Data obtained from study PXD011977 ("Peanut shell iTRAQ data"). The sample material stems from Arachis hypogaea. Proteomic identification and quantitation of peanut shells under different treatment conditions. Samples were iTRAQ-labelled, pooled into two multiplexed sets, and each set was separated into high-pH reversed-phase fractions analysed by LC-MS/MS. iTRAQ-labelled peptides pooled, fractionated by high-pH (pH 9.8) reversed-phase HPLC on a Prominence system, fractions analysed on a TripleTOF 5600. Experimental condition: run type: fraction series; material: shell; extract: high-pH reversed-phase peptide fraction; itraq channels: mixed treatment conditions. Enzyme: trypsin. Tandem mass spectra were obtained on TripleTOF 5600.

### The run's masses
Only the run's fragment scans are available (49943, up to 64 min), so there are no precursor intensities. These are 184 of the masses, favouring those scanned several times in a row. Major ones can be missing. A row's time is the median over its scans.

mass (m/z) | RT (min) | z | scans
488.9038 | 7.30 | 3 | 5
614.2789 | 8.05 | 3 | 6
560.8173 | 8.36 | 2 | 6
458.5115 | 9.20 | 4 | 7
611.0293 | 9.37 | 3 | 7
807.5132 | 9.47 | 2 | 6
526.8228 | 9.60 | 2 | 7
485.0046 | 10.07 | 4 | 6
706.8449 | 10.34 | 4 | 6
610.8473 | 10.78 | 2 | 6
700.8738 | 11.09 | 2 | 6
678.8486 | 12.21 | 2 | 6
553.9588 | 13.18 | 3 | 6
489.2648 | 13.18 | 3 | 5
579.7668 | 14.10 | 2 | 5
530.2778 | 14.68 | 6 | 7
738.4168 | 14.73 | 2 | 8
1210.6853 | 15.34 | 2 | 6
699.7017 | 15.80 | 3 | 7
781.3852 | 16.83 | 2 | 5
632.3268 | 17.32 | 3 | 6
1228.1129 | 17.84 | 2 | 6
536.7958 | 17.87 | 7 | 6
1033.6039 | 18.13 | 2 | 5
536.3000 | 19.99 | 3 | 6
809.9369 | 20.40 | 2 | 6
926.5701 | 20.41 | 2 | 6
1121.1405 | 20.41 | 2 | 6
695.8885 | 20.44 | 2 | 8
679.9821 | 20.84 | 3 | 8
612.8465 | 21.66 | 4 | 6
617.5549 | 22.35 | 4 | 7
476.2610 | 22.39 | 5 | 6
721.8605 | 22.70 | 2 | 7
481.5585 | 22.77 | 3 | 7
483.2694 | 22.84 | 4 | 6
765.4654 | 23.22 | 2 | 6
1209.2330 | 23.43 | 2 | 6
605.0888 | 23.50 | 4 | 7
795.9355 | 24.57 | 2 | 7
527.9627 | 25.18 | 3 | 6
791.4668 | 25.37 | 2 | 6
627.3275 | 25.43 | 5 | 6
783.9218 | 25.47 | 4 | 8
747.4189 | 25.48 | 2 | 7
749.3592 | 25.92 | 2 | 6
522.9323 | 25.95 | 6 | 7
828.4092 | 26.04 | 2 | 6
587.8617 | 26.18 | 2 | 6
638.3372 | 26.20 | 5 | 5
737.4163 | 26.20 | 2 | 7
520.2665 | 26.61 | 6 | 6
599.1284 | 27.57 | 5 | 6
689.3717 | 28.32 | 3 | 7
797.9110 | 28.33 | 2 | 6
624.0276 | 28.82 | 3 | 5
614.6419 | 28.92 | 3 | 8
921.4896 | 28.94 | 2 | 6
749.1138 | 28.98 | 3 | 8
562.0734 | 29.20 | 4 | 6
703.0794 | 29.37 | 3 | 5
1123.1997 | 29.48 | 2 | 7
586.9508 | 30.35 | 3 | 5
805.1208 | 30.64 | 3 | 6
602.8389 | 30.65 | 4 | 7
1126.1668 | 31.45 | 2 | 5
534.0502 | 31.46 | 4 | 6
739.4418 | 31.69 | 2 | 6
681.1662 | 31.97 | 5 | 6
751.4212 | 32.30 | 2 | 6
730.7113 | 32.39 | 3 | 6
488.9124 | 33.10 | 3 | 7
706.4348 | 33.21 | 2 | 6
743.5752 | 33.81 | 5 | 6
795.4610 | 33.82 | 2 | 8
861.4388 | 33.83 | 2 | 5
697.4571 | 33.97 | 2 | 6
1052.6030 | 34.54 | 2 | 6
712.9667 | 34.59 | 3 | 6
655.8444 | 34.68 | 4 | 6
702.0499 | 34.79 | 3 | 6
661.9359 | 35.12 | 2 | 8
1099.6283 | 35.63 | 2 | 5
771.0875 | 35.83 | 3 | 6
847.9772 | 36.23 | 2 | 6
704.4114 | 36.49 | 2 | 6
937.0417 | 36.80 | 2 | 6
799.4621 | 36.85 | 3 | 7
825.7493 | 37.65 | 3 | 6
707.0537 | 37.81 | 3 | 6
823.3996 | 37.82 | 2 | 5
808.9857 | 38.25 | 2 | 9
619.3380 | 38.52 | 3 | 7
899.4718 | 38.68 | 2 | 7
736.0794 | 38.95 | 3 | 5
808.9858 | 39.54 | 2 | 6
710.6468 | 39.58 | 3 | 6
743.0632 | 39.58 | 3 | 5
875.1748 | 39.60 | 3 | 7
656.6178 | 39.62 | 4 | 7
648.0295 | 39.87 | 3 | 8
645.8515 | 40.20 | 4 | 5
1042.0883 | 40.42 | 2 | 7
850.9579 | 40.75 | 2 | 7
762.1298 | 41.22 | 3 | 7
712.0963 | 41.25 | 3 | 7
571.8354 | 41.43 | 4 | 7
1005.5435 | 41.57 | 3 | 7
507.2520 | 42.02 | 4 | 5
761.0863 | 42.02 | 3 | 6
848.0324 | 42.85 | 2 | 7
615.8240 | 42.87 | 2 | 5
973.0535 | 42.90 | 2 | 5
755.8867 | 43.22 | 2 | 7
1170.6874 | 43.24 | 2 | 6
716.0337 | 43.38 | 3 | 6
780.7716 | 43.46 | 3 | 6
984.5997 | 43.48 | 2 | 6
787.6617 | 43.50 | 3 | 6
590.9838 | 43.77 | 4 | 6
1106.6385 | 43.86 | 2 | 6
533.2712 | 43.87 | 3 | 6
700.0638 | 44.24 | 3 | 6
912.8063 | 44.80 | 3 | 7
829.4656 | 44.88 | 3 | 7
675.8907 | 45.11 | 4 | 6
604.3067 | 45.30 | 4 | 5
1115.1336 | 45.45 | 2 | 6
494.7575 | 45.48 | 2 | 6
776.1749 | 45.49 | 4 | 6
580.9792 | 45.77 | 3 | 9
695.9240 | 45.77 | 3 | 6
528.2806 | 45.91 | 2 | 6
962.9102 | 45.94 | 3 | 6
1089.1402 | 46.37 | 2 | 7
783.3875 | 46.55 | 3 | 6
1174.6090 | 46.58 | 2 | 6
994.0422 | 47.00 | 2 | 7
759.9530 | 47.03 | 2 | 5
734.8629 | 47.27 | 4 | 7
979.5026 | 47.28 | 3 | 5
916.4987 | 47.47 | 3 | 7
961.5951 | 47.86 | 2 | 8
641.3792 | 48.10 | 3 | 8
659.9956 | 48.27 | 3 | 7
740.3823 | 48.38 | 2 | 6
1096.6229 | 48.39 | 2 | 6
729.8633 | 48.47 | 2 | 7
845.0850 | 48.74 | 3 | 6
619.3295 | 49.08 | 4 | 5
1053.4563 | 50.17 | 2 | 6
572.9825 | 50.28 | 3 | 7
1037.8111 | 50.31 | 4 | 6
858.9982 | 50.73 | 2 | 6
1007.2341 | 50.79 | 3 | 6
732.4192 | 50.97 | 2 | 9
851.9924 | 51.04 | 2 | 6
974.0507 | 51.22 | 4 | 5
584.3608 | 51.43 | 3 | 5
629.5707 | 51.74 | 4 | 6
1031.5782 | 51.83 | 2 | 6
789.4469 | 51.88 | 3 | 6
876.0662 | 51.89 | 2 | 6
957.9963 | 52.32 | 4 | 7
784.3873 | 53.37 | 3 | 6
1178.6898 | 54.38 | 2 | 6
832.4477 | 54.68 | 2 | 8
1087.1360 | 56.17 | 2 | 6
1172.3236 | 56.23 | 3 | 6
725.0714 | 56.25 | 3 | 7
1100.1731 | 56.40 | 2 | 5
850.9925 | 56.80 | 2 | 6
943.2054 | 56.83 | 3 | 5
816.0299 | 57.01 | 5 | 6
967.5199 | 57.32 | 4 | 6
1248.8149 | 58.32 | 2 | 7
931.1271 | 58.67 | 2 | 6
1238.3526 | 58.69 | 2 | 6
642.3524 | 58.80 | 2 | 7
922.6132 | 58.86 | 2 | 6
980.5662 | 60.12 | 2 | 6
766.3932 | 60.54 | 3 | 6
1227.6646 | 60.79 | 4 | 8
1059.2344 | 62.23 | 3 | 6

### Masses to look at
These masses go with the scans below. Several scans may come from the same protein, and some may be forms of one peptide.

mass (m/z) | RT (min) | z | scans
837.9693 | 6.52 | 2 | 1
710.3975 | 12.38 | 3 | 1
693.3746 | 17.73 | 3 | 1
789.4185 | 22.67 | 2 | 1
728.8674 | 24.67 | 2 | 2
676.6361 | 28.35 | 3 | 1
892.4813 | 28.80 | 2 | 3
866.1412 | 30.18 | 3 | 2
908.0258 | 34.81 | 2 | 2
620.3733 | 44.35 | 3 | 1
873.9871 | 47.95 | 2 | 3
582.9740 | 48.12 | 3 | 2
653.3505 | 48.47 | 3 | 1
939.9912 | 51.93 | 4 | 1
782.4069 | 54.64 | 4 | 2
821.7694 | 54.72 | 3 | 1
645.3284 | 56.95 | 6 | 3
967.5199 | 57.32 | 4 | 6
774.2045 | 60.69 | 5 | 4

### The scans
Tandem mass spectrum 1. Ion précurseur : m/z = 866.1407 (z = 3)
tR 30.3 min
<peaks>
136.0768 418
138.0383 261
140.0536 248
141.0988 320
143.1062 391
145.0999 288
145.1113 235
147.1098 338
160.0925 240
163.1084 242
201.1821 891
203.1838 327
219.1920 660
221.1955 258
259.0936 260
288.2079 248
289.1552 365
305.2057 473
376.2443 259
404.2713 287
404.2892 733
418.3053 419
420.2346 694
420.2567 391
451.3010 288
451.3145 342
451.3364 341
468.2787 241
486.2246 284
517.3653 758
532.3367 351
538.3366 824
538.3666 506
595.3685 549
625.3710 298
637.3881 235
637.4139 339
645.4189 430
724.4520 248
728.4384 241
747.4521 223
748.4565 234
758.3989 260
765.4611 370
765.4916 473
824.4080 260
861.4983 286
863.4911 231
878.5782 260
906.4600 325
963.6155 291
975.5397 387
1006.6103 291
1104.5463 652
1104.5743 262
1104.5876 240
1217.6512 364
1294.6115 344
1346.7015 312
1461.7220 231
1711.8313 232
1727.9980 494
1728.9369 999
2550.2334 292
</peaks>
Peptide call: (itraq8)-LNLSENELEDEGAIQVSK(itraq8)
Confidence: confident
From: WPP domain-containing protein (Ahy_A09g042320, A0A445BFI2)
Fragment assignments: 451.3145 = y1, 532.3367 = b2, 538.3366 = y2, 637.4139 = y3, 645.4189 = b3, 747.4521 = y4-H2O, 748.4565 = y4-NH3, 765.4611 = y4, 861.4983 = b5, 975.5397 = b6, 1006.6103 = y7, 1104.5876 = b7, 1217.6512 = b8, 1346.7015 = b9, 1461.7220 = b10

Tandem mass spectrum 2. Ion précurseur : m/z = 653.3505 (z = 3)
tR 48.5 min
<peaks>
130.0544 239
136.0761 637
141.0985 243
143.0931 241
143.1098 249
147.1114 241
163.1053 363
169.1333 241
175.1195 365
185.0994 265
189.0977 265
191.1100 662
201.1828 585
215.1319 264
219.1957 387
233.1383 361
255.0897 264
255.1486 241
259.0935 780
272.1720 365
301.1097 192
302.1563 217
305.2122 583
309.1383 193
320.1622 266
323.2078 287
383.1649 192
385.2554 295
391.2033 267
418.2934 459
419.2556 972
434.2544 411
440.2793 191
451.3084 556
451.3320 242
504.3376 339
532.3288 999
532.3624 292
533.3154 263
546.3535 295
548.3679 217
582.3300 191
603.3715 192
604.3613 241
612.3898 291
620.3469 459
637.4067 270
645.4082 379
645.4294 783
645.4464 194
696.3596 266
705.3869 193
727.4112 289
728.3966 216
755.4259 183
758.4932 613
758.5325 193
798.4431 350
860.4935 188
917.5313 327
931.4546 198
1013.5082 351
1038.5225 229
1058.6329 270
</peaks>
Peptide call: (itraq8)-IN(deam)SYTEFADNILPR
Confidence: probable
From: 1,4-alpha-glucan-branching enzyme 1, chloroplastic/amyloplastic (Ahy_A08g037742, A0A445BRM6)
Fragment assignments: 136.0761 = Imm-Y, 175.1195 = y1, 255.1486 = y2-NH3, 272.1720 = y2, 305.2122 = cleaved tag, 385.2554 = y3, 418.2934 = b1, 533.3154 = b2, 612.3898 = y5, 620.3469 = b3, 727.4112 = y6, 798.4431 = y7, 1013.5082 = b6

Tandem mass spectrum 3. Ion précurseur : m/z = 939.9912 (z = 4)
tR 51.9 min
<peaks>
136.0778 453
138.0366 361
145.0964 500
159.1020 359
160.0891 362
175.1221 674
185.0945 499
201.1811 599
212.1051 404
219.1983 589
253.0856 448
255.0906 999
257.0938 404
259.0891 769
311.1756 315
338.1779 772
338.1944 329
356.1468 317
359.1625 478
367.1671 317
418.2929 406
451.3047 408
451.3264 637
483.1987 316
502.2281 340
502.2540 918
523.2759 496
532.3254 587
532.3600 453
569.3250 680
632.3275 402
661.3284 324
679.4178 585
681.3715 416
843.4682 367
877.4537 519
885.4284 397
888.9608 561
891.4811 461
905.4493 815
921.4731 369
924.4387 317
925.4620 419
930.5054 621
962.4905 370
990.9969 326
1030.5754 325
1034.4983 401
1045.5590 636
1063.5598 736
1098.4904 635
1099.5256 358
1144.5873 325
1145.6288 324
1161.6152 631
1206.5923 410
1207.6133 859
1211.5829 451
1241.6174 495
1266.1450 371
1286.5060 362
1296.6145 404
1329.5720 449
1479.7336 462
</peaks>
Peptide call: (itraq8)-NIFPDATVIAEDVSGM(ox)PGLGRPVSEGGIGFDYR
Confidence: probable
From: 1,4-alpha-glucan-branching enzyme 1, chloroplastic/amyloplastic (Ahy_A08g037742, A0A445BRM6)
Fragment assignments: 136.0778 = Imm-Y, 175.1221 = y1, 338.1779 = y2, 679.4178 = b3, 888.9608 = y17++, 891.4811 = b5, 962.4905 = y18++, 990.9969 = y19++, 1034.4983 = y20++, 1045.5590 = b7-H2O, 1063.5598 = b7, 1145.6288 = b8-NH3, 1296.6145 = y12

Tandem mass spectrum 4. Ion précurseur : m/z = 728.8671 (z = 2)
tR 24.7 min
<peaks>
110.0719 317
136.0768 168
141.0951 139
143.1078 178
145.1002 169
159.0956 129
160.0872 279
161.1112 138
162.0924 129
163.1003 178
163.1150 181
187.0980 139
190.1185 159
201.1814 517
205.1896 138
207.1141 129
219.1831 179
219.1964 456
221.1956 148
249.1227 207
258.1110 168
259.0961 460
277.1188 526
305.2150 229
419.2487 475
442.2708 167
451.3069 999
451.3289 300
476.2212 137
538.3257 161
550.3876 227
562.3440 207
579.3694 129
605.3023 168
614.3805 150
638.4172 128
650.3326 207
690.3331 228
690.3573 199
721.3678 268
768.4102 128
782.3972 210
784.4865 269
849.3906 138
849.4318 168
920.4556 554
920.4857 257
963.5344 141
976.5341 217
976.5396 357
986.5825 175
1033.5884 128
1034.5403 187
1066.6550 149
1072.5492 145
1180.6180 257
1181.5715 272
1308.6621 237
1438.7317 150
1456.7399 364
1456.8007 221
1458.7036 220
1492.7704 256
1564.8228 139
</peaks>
Peptide call: FEFIAQAPNYTR
Confidence: confident
From: PsbP C-terminal domain-containing protein (Ahy_A04g017221, A0A445DAB3)
Fragment assignments: 136.0768 = Imm-Y, 249.1227 = a2, 277.1188 = b2, 650.3326 = y5, 721.3678 = y6, 849.4318 = y7, 920.4556 = y8, 1180.6180 = y10, 1181.5715 = b10, 1456.7399 = precursor

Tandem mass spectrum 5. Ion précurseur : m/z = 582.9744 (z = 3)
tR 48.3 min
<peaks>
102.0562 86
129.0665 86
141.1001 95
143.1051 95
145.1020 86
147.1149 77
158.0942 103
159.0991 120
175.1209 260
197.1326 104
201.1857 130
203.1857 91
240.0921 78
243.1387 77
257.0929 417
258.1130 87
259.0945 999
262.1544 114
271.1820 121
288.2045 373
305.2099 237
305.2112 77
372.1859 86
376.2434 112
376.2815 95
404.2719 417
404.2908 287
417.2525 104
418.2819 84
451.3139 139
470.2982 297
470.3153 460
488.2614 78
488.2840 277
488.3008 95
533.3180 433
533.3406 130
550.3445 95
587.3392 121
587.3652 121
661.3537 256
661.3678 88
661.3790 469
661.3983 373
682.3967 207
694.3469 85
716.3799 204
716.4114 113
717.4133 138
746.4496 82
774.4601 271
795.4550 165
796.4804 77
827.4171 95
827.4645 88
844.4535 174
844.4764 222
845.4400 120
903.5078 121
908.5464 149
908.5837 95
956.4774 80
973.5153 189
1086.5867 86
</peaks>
Peptide call: (itraq8)-VEQLEQEVAELR
Confidence: confident
From: TBC1 domain family member 9B (Ahy_B09g099491, A0A444XU18)
Fragment assignments: 102.0562 = Imm-E, 158.0942 = y1-NH3, 175.1209 = y1, 288.2045 = y2, 305.2112 = cleaved tag, 376.2815 = a1, 417.2525 = y3, 488.2840 = y4, 533.3180 = b2, 661.3790 = b3, 716.3799 = y6, 774.4601 = b4, 827.4171 = y7-NH3, 844.4535 = y7, 903.5078 = b5, 956.4774 = y8-NH3, 1086.5867 = y9

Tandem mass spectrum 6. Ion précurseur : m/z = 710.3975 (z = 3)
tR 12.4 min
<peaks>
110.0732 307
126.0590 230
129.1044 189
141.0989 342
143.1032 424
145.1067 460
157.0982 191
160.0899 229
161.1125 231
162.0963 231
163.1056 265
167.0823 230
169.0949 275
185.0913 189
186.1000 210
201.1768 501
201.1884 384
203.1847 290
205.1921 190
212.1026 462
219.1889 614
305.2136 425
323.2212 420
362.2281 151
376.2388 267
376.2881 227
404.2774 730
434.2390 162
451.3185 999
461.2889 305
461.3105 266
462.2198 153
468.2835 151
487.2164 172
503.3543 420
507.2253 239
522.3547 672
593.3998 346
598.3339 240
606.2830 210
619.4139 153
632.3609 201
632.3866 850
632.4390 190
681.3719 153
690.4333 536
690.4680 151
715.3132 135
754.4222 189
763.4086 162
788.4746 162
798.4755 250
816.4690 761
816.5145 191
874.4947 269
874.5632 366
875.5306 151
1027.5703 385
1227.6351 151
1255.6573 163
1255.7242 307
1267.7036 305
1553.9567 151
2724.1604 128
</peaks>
Peptide call: (itraq8)-VVEPSPNVEPSPAAK(itraq8)
Confidence: confident
From: allene-oxide cyclase (Ahy_B05g076496, A0A444Z3D7)
Fragment assignments: 305.2136 = cleaved tag, 376.2881 = a1, 404.2774 = b1, 451.3185 = y1, 503.3543 = b2, 522.3547 = y2, 593.3998 = y3, 632.3866 = b3, 690.4333 = y4, 788.4746 = a5, 798.4755 = b5-H2O, 816.4690 = b5, 1027.5703 = b7

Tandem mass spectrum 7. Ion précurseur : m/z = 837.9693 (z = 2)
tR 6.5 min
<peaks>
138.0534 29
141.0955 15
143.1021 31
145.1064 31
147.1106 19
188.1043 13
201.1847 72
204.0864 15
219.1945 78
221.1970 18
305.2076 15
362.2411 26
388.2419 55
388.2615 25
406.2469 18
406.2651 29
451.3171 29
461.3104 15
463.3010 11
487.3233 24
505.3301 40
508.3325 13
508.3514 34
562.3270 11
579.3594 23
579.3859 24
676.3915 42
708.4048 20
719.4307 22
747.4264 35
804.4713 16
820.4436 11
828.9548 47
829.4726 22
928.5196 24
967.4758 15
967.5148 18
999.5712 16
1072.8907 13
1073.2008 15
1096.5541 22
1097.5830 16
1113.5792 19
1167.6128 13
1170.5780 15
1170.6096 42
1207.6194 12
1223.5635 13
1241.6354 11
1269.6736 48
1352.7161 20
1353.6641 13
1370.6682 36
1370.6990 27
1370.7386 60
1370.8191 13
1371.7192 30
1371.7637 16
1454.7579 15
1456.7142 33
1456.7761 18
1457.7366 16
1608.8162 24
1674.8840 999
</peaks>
Peptide call: (itraq8)-TVGNAGYEAGK(itraq8)
Confidence: confident
From: Uncharacterized protein (DS421_19g665770, A0A6B9VBK0)
Fragment assignments: 406.2651 = b1, 451.3171 = y1, 487.3233 = b2-H2O, 505.3301 = b2, 508.3325 = y2, 579.3859 = y3, 676.3915 = b4, 719.4307 = a5, 747.4264 = b5, 828.9548 = precursor-H2O++, 928.5196 = y6, 967.5148 = b7, 1096.5541 = b8, 1113.5792 = y8, 1167.6128 = b9, 1170.6096 = y9, 1269.6736 = y10

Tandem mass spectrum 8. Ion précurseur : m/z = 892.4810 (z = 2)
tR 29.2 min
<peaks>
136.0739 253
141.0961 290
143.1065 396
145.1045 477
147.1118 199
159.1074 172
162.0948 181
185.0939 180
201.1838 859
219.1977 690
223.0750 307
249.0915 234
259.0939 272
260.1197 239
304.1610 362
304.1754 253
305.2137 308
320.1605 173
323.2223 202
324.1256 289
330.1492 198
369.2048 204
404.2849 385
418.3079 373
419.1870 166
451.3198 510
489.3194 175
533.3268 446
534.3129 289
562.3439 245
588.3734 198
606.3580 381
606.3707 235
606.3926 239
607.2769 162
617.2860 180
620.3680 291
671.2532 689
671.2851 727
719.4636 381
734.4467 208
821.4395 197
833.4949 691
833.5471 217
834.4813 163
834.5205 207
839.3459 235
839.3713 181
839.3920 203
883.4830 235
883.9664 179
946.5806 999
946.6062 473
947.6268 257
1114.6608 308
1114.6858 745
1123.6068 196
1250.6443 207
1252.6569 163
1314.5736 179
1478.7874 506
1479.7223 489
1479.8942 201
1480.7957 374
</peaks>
Peptide call: unassigned

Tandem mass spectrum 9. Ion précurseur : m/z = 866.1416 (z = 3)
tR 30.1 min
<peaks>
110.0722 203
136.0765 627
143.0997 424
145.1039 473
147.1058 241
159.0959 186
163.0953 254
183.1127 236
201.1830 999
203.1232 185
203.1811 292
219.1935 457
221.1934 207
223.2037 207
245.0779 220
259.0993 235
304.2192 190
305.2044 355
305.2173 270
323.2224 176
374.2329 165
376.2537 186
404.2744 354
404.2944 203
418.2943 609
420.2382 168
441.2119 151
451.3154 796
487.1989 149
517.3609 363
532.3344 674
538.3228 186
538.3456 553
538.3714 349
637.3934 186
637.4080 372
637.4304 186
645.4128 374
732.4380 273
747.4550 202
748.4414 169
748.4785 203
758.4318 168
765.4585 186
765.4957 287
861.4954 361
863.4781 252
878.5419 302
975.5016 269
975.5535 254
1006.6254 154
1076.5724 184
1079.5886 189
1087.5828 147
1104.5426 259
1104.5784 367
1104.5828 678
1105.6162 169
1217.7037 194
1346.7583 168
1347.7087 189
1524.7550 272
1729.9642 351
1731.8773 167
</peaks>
The same precursor as scan 1 and at about the same time. Recurring here: that scan's b5, b6, b7, y1, y2, y3, y4 and y7.
Peptide call: (itraq8)-LNLSENELEDEGAIQVSK(itraq8)
Confidence: confident
From: WPP domain-containing protein (Ahy_A09g042320, A0A445BFI2)
Fragment assignments: 374.2329 = y4-H2O++, 418.2943 = b1, 451.3154 = y1, 487.1989 = int ELED, 532.3344 = b2, 538.3456 = y2, 637.4080 = y3, 645.4128 = b3, 732.4380 = b4, 747.4550 = y4-H2O, 748.4414 = y4-NH3, 765.4585 = y4, 861.4954 = b5, 878.5419 = y5, 975.5535 = b6, 1006.6254 = y7, 1104.5828 = b7

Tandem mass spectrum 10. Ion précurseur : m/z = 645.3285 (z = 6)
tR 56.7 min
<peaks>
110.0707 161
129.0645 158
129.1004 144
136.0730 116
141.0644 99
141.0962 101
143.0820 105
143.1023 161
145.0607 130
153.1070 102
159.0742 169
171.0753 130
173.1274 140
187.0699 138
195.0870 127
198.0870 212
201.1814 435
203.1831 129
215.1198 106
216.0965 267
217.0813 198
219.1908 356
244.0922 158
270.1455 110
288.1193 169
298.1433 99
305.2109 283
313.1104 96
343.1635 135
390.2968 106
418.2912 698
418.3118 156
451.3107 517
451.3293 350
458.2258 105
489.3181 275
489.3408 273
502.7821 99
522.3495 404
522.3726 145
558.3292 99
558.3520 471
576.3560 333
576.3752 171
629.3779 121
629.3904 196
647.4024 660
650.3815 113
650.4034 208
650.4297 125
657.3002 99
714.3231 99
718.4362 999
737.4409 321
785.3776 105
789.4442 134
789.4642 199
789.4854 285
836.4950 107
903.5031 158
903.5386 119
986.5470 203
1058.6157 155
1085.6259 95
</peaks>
Peptide call: (itraq8)-LASAAANTVTDAAEAVGHAGYEVGADASGVVSGAAK(itraq8)
Confidence: probable
From: Uncharacterized protein (DS421_19g665770, A0A6B9VBK0)
Fragment assignments: 110.0707 = Imm-H, 129.0645 = int AG, 136.0730 = Imm-Y, 141.0644 = int AS-H2O, 143.0820 = int AA, 145.0607 = int SG, 159.0742 = int AS, 187.0699 = int DA, 195.0870 = int GH, 198.0870 = int NT-H2O, 216.0965 = int NT, 217.0813 = int TD, 244.0922 = int GAD, 288.1193 = int TDA, 305.2109 = cleaved tag, 390.2968 = a1, 418.2912 = b1, 451.3107 = y1, 489.3408 = b2, 522.3495 = y2, 558.3520 = b3-H2O, 576.3752 = b3, 629.3904 = b4-H2O, 647.4024 = b4, 650.4034 = y4, 718.4362 = b5, 737.4409 = y5, 789.4854 = b6, 836.4950 = y6, 903.5031 = b7, 986.5470 = b8-H2O, 1085.6259 = b9-H2O

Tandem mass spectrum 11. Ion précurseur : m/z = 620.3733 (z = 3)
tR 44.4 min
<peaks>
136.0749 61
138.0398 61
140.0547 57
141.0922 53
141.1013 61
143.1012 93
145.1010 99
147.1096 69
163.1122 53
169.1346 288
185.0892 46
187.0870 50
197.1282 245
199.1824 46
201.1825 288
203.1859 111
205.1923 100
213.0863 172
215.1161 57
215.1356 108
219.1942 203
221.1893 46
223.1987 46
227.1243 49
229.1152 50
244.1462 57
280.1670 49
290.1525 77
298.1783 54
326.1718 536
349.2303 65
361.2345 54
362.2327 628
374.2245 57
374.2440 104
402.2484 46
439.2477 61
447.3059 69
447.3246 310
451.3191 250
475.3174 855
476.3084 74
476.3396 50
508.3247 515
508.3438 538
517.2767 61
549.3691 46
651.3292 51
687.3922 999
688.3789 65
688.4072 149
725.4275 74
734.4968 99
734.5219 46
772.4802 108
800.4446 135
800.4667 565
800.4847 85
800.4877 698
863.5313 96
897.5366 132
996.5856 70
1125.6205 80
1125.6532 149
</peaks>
Peptide call: (itraq8)-GIPDLPVELLGK(itraq8)
Confidence: confident
From: allene-oxide cyclase (Ahy_B05g076496, A0A444Z3D7)
Fragment assignments: 326.1718 = int IPD, 362.2327 = b1, 447.3246 = a2, 451.3191 = y1, 475.3174 = b2, 508.3438 = y2, 687.3922 = b4, 734.4968 = y4, 800.4847 = b5, 897.5366 = b6, 996.5856 = b7, 1125.6532 = b8

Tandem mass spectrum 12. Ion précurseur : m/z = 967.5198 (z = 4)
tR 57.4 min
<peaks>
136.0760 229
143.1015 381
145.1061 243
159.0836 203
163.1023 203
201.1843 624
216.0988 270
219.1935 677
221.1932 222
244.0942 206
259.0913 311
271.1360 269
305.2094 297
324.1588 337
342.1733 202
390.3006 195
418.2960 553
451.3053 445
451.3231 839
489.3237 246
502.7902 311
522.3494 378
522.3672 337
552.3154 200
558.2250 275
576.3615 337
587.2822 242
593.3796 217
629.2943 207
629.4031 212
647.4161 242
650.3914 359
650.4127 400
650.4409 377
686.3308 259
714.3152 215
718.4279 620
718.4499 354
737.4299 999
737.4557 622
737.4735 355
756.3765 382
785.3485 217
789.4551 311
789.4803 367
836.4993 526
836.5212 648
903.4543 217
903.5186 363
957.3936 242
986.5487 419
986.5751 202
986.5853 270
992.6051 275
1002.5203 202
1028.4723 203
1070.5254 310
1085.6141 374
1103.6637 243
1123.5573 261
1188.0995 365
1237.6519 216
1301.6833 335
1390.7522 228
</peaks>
Same neutral mass as scan 10, in a different charge state. Recurring here: that scan's b1, b3, b5, b6, b7, y2, y4 and y5.
Peptide call: (itraq8)-LASAAANTVTDAAEAVGHAGYEVGADASGVVSGAAK(itraq8)
Confidence: probable
From: Uncharacterized protein (DS421_19g665770, A0A6B9VBK0)
Fragment assignments: 136.0760 = Imm-Y, 216.0988 = int ASG, 244.0942 = int GAD, 390.3006 = a1, 418.2960 = b1, 451.3231 = y1, 522.3494 = y2, 576.3615 = b3, 629.4031 = b4-H2O, 650.4127 = y4, 718.4499 = b5, 737.4557 = y5, 789.4803 = b6, 836.5212 = y6, 903.5186 = b7, 986.5487 = b8-H2O, 992.6051 = y8, 1085.6141 = b9-H2O, 1123.5573 = b21++, 1188.0995 = b22++, 1301.6833 = b11-H2O, 1390.7522 = b12

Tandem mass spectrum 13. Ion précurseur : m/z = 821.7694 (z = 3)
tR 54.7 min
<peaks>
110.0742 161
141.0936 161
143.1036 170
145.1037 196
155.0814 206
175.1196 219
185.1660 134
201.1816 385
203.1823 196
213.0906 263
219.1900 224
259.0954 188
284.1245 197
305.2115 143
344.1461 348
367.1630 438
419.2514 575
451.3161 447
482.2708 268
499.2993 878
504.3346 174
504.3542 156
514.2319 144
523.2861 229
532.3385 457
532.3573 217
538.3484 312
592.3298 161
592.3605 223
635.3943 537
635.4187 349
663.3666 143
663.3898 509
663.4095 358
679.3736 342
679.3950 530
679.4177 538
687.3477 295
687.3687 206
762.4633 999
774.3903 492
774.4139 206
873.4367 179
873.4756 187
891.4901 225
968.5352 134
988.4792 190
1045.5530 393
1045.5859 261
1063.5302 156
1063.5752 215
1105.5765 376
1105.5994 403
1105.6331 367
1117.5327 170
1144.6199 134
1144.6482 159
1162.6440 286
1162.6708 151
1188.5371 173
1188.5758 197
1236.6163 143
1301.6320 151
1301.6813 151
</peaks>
Compared with scan 3, the neutral mass is about 1293.65 Da lighter. The peaks in common include scan 3's b3, b5, b7 and y1.
Peptide call: (itraq8)-NIFPDATVIAEDVSGMPGLGR
Confidence: confident
From: 1,4-alpha-glucan-branching enzyme 1, chloroplastic/amyloplastic (Ahy_A08g037742, A0A445BRM6)
Fragment assignments: 175.1196 = y1, 284.1245 = int PDA, 305.2115 = cleaved tag, 344.1461 = int EDV, 419.2514 = b1, 482.2708 = y5-NH3, 499.2993 = y5, 504.3542 = a2, 532.3385 = b2, 679.4177 = b3, 687.3687 = y7, 774.3903 = y8, 873.4756 = y9, 891.4901 = b5, 988.4792 = y10, 1045.5530 = b7-H2O, 1063.5752 = b7, 1117.5327 = y11, 1144.6199 = b8-H2O, 1162.6440 = b8, 1188.5758 = y12, 1301.6320 = y13

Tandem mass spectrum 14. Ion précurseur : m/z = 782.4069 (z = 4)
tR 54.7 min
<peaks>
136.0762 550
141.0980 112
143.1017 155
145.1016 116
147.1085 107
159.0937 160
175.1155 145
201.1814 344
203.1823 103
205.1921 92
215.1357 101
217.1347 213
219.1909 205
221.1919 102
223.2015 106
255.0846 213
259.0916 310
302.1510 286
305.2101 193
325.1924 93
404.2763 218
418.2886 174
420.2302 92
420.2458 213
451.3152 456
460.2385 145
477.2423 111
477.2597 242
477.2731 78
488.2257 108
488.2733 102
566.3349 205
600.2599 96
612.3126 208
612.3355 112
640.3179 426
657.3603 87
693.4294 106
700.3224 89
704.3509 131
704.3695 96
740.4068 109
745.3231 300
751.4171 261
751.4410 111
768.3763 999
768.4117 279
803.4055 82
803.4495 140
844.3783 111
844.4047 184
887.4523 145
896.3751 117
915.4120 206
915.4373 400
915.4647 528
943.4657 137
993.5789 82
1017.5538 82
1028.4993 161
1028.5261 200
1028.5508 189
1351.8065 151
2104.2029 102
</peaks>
Peptide call: (itraq8)-DGYQFLYPFGWQEVVIEGQDK(itraq8)
Confidence: probable
From: PsbP C-terminal domain-containing protein (Ahy_A04g017221, A0A445DAB3)
Fragment assignments: 136.0762 = Imm-Y, 159.0937 = Imm-W, 305.2101 = cleaved tag, 420.2302 = b1, 451.3152 = y1, 477.2597 = b2, 488.2257 = int PFGW, 488.2733 = y6-H2O++, 566.3349 = y2, 640.3179 = b3, 745.3231 = int PFGWQE, 751.4171 = y4, 768.3763 = b4, 887.4523 = a5, 915.4373 = b5, 1028.5261 = b6

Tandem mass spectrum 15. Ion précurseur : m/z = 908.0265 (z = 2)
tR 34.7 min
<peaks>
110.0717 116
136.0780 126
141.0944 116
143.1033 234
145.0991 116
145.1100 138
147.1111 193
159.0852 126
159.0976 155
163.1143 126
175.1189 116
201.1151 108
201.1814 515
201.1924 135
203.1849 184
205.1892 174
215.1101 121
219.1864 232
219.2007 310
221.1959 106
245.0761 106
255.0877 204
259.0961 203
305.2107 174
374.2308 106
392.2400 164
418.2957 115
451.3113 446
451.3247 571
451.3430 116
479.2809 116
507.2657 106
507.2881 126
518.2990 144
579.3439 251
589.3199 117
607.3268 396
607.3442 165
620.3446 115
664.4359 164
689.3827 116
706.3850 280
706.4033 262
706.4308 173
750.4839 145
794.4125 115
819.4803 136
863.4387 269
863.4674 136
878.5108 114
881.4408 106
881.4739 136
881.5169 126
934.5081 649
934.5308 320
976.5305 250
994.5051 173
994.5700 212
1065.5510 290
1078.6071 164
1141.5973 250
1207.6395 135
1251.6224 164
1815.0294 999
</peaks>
Peptide call: (itraq8)-SSGAVIDMWIK(itraq8)
Confidence: confident
From: ATP-dependent Clp protease proteolytic subunit (Ahy_B09g100010, A0A444XVG1)
Fragment assignments: 305.2107 = cleaved tag, 392.2400 = b1, 451.3247 = y1, 479.2809 = b2, 589.3199 = b4-H2O, 607.3268 = b4, 706.4033 = b5, 750.4839 = y3, 819.4803 = b6, 881.5169 = y4, 934.5081 = b7, 1065.5510 = b8, 1251.6224 = b9, 1815.0294 = precursor

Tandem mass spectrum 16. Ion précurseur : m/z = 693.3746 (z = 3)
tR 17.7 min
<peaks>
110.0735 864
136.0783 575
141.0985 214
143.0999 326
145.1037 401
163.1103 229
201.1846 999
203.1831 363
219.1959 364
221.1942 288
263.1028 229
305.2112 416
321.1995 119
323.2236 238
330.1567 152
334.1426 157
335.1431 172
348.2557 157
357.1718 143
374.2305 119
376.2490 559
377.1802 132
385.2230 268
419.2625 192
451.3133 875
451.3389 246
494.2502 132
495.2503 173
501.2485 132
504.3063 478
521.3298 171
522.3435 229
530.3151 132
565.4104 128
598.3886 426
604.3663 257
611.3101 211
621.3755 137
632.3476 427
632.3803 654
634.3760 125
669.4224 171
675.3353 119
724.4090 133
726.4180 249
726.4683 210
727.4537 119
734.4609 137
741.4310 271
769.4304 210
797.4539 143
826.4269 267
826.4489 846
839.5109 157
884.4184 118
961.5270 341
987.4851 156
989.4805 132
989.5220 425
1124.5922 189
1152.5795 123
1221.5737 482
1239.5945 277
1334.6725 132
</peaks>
Peptide call: (itraq8)-AQQHGYYSIGAFK(itraq8)
Confidence: confident
From: Prolyl endopeptidase (Ahy_B09g099617, A0A444XV98)
Fragment assignments: 110.0735 = Imm-H, 136.0783 = Imm-Y, 305.2112 = cleaved tag, 348.2557 = a1, 376.2490 = b1, 385.2230 = b4++, 451.3133 = y1, 495.2503 = b6++, 504.3063 = b2, 598.3886 = y2, 604.3663 = a3, 611.3101 = b8-H2O++, 669.4224 = y3, 741.4310 = a4, 769.4304 = b4, 826.4489 = b5, 989.5220 = b6, 1152.5795 = b7, 1221.5737 = b8-H2O, 1239.5945 = b8, 1334.6725 = b9-H2O

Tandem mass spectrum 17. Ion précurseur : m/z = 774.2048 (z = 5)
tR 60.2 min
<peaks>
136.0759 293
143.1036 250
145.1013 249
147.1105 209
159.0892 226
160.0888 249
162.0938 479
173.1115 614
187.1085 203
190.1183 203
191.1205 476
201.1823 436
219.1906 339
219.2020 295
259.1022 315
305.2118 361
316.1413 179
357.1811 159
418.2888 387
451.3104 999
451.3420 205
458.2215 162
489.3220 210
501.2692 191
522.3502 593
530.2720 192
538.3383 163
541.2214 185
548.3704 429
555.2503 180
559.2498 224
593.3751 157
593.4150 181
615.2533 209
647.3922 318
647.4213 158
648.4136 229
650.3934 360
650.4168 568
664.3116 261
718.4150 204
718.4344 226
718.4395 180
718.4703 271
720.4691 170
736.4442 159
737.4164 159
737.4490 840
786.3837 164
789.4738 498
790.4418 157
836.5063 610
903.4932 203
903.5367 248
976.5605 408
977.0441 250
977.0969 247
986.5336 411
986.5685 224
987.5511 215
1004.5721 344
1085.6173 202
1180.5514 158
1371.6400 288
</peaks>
Same neutral mass as scan 10, at another charge, but 4 min later. The peaks in common include that scan's b4, b5, b6, y1, y2, y4, y5 and y6.
Peptide call: (itraq8)-LASAAANTVTDAAEAVGHAGYEVGADASGVVSGAAK(itraq8)
Confidence: probable
From: Uncharacterized protein (DS421_19g665770, A0A6B9VBK0)
Fragment assignments: 136.0759 = Imm-Y, 305.2118 = cleaved tag, 418.2888 = b1, 451.3104 = y1, 522.3502 = y2, 548.3704 = a3, 647.3922 = b4, 650.4168 = y4, 718.4395 = b5, 737.4490 = y5, 789.4738 = b6, 836.5063 = y6, 903.5367 = b7, 986.5685 = b8-H2O, 987.5511 = b8-NH3, 1004.5721 = b8, 1085.6173 = b9-H2O

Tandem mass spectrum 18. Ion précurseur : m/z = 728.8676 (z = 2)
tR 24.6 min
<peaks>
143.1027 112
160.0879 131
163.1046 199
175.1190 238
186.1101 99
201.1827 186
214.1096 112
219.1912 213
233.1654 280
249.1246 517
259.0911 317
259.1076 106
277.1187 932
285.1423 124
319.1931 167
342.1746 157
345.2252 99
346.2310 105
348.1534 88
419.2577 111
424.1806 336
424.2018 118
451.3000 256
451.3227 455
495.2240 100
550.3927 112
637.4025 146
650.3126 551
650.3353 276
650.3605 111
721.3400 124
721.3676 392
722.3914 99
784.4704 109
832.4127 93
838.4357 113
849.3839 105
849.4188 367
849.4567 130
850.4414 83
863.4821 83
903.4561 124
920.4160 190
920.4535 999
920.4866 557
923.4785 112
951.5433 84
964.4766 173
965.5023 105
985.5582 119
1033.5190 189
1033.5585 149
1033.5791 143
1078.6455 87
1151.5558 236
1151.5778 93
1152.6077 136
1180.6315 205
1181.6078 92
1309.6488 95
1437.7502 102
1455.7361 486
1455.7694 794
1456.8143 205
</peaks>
Same precursor as scan 4 and at about the same time. Recurring here: scan 4's b2, y5, y6, y7, y8 and y10.
Peptide call: FEFIAQAPNYTR
Confidence: confident
From: PsbP C-terminal domain-containing protein (Ahy_A04g017221, A0A445DAB3)
Fragment assignments: 175.1190 = y1, 249.1246 = a2, 259.1076 = b2-H2O, 277.1187 = b2, 424.1806 = b3, 650.3353 = y5, 721.3676 = y6, 849.4188 = y7, 920.4535 = y8, 1033.5585 = y9, 1180.6315 = y10, 1309.6488 = y11

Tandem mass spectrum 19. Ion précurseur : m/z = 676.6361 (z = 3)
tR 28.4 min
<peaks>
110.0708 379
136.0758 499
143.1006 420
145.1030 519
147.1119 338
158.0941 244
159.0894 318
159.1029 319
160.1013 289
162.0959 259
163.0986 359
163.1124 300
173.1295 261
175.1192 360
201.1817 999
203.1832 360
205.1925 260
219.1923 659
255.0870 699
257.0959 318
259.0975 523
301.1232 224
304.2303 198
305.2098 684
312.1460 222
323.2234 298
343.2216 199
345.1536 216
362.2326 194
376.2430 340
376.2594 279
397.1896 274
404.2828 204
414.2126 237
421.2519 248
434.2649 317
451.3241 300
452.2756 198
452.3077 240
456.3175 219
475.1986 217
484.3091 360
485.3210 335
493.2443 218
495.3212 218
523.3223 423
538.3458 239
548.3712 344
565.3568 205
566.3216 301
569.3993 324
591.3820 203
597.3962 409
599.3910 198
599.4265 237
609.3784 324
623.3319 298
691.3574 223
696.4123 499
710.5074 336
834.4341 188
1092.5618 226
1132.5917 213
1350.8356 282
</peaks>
Peptide call: unidentified

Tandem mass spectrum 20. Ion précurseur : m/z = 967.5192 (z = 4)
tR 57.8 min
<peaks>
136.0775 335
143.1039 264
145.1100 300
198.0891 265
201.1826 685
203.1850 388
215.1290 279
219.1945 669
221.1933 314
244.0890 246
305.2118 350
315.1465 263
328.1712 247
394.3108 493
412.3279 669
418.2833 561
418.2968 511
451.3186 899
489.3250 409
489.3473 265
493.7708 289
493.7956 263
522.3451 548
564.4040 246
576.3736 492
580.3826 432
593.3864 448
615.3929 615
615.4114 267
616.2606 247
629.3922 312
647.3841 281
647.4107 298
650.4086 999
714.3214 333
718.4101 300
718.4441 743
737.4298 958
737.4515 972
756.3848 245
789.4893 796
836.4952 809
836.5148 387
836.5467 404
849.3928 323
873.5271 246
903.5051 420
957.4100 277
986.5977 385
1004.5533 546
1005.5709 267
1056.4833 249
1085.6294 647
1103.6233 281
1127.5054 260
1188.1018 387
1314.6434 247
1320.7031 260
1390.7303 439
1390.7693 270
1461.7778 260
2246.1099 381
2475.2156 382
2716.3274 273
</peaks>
The same precursor as scan 12 and at about the same time. Recurring here: scan 12's b7, b12, b22++, y1, y2, y4, y5 and y6.
Peptide call: (itraq8)-LASAAANTVTDAAEAVGHAGYEVGADASGVVSGAAK(itraq8)
Confidence: confident
From: Uncharacterized protein (DS421_19g665770, A0A6B9VBK0)
Fragment assignments: 136.0775 = Imm-Y, 305.2118 = cleaved tag, 418.2968 = b1, 451.3186 = y1, 489.3250 = b2, 522.3451 = y2, 576.3736 = b3, 593.3864 = y3, 629.3922 = b4-H2O, 647.4107 = b4, 650.4086 = y4, 718.4441 = b5, 737.4515 = y5, 789.4893 = b6, 836.5148 = y6, 903.5051 = b7, 1004.5533 = b8, 1085.6294 = b9-H2O, 1103.6233 = b9, 1188.1018 = b22++, 1390.7303 = b12, 1461.7778 = b13, 2246.1099 = b21

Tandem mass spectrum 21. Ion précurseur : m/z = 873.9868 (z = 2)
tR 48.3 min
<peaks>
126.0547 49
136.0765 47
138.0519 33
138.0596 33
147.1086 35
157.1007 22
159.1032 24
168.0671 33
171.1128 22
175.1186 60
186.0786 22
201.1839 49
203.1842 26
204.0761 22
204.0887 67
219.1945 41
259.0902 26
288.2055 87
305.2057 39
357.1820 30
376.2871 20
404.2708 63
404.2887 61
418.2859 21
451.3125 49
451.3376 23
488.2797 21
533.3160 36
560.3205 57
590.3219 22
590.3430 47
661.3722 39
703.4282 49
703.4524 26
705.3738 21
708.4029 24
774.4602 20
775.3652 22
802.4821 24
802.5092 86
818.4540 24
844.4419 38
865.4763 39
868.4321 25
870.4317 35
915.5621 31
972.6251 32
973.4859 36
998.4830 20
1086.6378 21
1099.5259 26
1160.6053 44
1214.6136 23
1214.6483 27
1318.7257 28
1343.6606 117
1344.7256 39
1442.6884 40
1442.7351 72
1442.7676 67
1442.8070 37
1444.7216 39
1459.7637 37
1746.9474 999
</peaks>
Same neutral mass as scan 5, in a different charge state and at about the same time. Recurring here: scan 5's b2, b3, b4, y1, y2, y4 and y7.
Peptide call: (itraq8)-VEQLEQEVAELR
Confidence: confident
From: TBC1 domain family member 9B (Ahy_B09g099491, A0A444XU18)
Fragment assignments: 175.1186 = y1, 288.2055 = y2, 376.2871 = a1, 404.2887 = b1, 488.2797 = y4, 533.3160 = b2, 661.3722 = b3, 774.4602 = b4, 844.4419 = y7, 865.4763 = precursor-NH3++, 973.4859 = y8, 1160.6053 = b7, 1214.6483 = y10, 1343.6606 = y11, 1442.7351 = b10-NH3, 1459.7637 = b10, 1746.9474 = precursor

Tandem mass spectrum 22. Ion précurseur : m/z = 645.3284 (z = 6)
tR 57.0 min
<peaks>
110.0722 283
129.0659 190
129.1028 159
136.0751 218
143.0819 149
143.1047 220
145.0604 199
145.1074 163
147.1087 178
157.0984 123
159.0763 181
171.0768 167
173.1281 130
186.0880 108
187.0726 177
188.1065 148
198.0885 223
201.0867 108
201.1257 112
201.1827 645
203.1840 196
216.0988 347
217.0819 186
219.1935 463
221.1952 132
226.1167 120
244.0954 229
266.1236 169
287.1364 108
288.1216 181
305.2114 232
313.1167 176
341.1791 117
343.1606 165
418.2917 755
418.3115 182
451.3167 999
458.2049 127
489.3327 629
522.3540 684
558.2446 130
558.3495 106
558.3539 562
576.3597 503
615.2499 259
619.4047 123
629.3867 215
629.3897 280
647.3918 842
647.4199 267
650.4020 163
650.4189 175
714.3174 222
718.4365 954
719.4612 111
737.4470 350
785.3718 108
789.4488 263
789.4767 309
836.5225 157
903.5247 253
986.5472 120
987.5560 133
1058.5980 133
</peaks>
The same precursor as scan 10 and at about the same time. Recurring here: scan 10's b2, b4, b5, b6, y1, y2, y4 and y5.
Peptide call: (itraq8)-LASAAANTVTDAAEAVGHAGYEVGADASGVVSGAAK(itraq8)
Confidence: probable
From: Uncharacterized protein (DS421_19g665770, A0A6B9VBK0)
Fragment assignments: 110.0722 = Imm-H, 129.0659 = int AG, 129.1028 = int VG-CO, 136.0751 = Imm-Y, 143.0819 = int AA, 145.0604 = int SG, 157.0984 = int VG, 159.0763 = int AS, 186.0880 = int AN, 187.0726 = int DA, 198.0885 = int NT-H2O, 201.0867 = int AE, 216.0988 = int NT, 217.0819 = int TD, 266.1236 = int GHA, 287.1364 = int ANT, 305.2114 = cleaved tag, 343.1606 = int AAEA, 418.2917 = b1, 451.3167 = y1, 489.3327 = b2, 522.3540 = y2, 558.3539 = b3-H2O, 576.3597 = b3, 619.4047 = a4, 629.3897 = b4-H2O, 647.3918 = b4, 650.4189 = y4, 718.4365 = b5, 737.4470 = y5, 789.4767 = b6, 836.5225 = y6, 903.5247 = b7, 986.5472 = b8-H2O, 987.5560 = b8-NH3

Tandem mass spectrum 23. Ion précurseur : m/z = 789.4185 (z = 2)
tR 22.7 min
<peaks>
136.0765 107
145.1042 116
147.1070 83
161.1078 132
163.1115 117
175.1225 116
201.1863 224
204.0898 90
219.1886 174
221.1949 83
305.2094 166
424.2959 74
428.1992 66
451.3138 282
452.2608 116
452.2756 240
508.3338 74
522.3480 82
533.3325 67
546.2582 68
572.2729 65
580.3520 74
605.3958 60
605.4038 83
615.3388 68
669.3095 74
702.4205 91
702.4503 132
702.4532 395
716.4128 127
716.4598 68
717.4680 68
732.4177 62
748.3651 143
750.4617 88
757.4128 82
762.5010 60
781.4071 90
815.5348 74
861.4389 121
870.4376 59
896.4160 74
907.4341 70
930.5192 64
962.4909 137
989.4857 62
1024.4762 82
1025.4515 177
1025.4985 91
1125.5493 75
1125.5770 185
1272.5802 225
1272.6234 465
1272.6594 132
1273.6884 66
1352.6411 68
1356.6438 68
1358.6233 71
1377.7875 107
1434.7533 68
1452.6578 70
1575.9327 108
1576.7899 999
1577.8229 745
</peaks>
Peptide call: (itraq8)-FYTLTTGANER selected as M+1
Confidence: probable
From: PsbP C-terminal domain-containing protein (Ahy_A04g017221, A0A445DAB3)
Fragment assignments: 136.0765 = Imm-Y, 305.2094 = cleaved tag, 452.2756 = b1, 546.2582 = y5, 615.3388 = b2, 748.3651 = y7, 861.4389 = y8, 930.5192 = b5, 962.4909 = y9, 1125.5493 = y10, 1273.6884 = b9

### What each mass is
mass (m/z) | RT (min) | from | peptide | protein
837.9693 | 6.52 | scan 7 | (itraq8)-TVGNAGYEAGK(itraq8) | Uncharacterized protein (A0A6B9VBK0)
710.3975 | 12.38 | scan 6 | (itraq8)-VVEPSPNVEPSPAAK(itraq8) | allene-oxide cyclase (A0A444Z3D7)
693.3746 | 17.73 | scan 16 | (itraq8)-AQQHGYYSIGAFK(itraq8) | Prolyl endopeptidase (A0A444XV98)
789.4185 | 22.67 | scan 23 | (itraq8)-FYTLTTGANER selected as M+1 | PsbP C-terminal domain-containing protein (A0A445DAB3)
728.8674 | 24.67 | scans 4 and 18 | FEFIAQAPNYTR | PsbP C-terminal domain-containing protein (A0A445DAB3)
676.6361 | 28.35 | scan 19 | no label | -
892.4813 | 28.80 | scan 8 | no label | -
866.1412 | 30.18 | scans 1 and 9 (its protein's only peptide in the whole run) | (itraq8)-LNLSENELEDEGAIQVSK(itraq8) | WPP domain-containing protein (A0A445BFI2) (rests on one peptide)
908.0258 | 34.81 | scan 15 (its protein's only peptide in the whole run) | (itraq8)-SSGAVIDMWIK(itraq8) | ATP-dependent Clp protease proteolytic subunit (A0A444XVG1) (rests on one peptide)
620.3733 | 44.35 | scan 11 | (itraq8)-GIPDLPVELLGK(itraq8) | allene-oxide cyclase (A0A444Z3D7)
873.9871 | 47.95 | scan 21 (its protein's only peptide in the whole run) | (itraq8)-VEQLEQEVAELR | TBC1 domain family member 9B (A0A444XU18) (rests on one peptide)
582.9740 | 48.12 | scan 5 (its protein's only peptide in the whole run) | (itraq8)-VEQLEQEVAELR | TBC1 domain family member 9B (A0A444XU18) (rests on one peptide)
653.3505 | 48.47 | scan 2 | (itraq8)-IN(deam)SYTEFADNILPR | 1,4-alpha-glucan-branching enzyme 1, chloroplastic/amyloplastic (A0A445BRM6)
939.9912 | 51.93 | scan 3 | (itraq8)-NIFPDATVIAEDVSGM(ox)PGLGRPVSEGGIGFDYR | 1,4-alpha-glucan-branching enzyme 1, chloroplastic/amyloplastic (A0A445BRM6)
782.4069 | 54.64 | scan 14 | (itraq8)-DGYQFLYPFGWQEVVIEGQDK(itraq8) | PsbP C-terminal domain-containing protein (A0A445DAB3)
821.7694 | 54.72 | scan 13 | (itraq8)-NIFPDATVIAEDVSGMPGLGR | 1,4-alpha-glucan-branching enzyme 1, chloroplastic/amyloplastic (A0A445BRM6)
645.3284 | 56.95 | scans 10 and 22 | (itraq8)-LASAAANTVTDAAEAVGHAGYEVGADASGVVSGAAK(itraq8) | Uncharacterized protein (A0A6B9VBK0)
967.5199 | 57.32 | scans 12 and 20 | (itraq8)-LASAAANTVTDAAEAVGHAGYEVGADASGVVSGAAK(itraq8) | Uncharacterized protein (A0A6B9VBK0)
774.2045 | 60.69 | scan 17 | (itraq8)-LASAAANTVTDAAEAVGHAGYEVGADASGVVSGAAK(itraq8) | Uncharacterized protein (A0A6B9VBK0)

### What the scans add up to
- Scans 2, 3 and 13: 3 peptides of 1,4-alpha-glucan-branching enzyme 1, chloroplastic/amyloplastic (Ahy_A08g037742, A0A445BRM6). These scans cover residues 271-284 and 463-495 of its 856 residues.
- Scans 4, 14, 18 and 23: 3 peptides of PsbP C-terminal domain-containing protein (Ahy_A04g017221, A0A445DAB3). These scans cover residues 99-119, 186-197 and 210-220 of its 241 residues.
- Scans 6 and 11: 2 peptides of allene-oxide cyclase (Ahy_B05g076496, A0A444Z3D7). These scans cover residues 171-197 of its 210 residues.
- Scans 7, 10, 12, 17, 20 and 22: 2 peptides of Uncharacterized protein (DS421_19g665770, A0A6B9VBK0). These scans cover residues 8-43 and 88-98 of its 155 residues.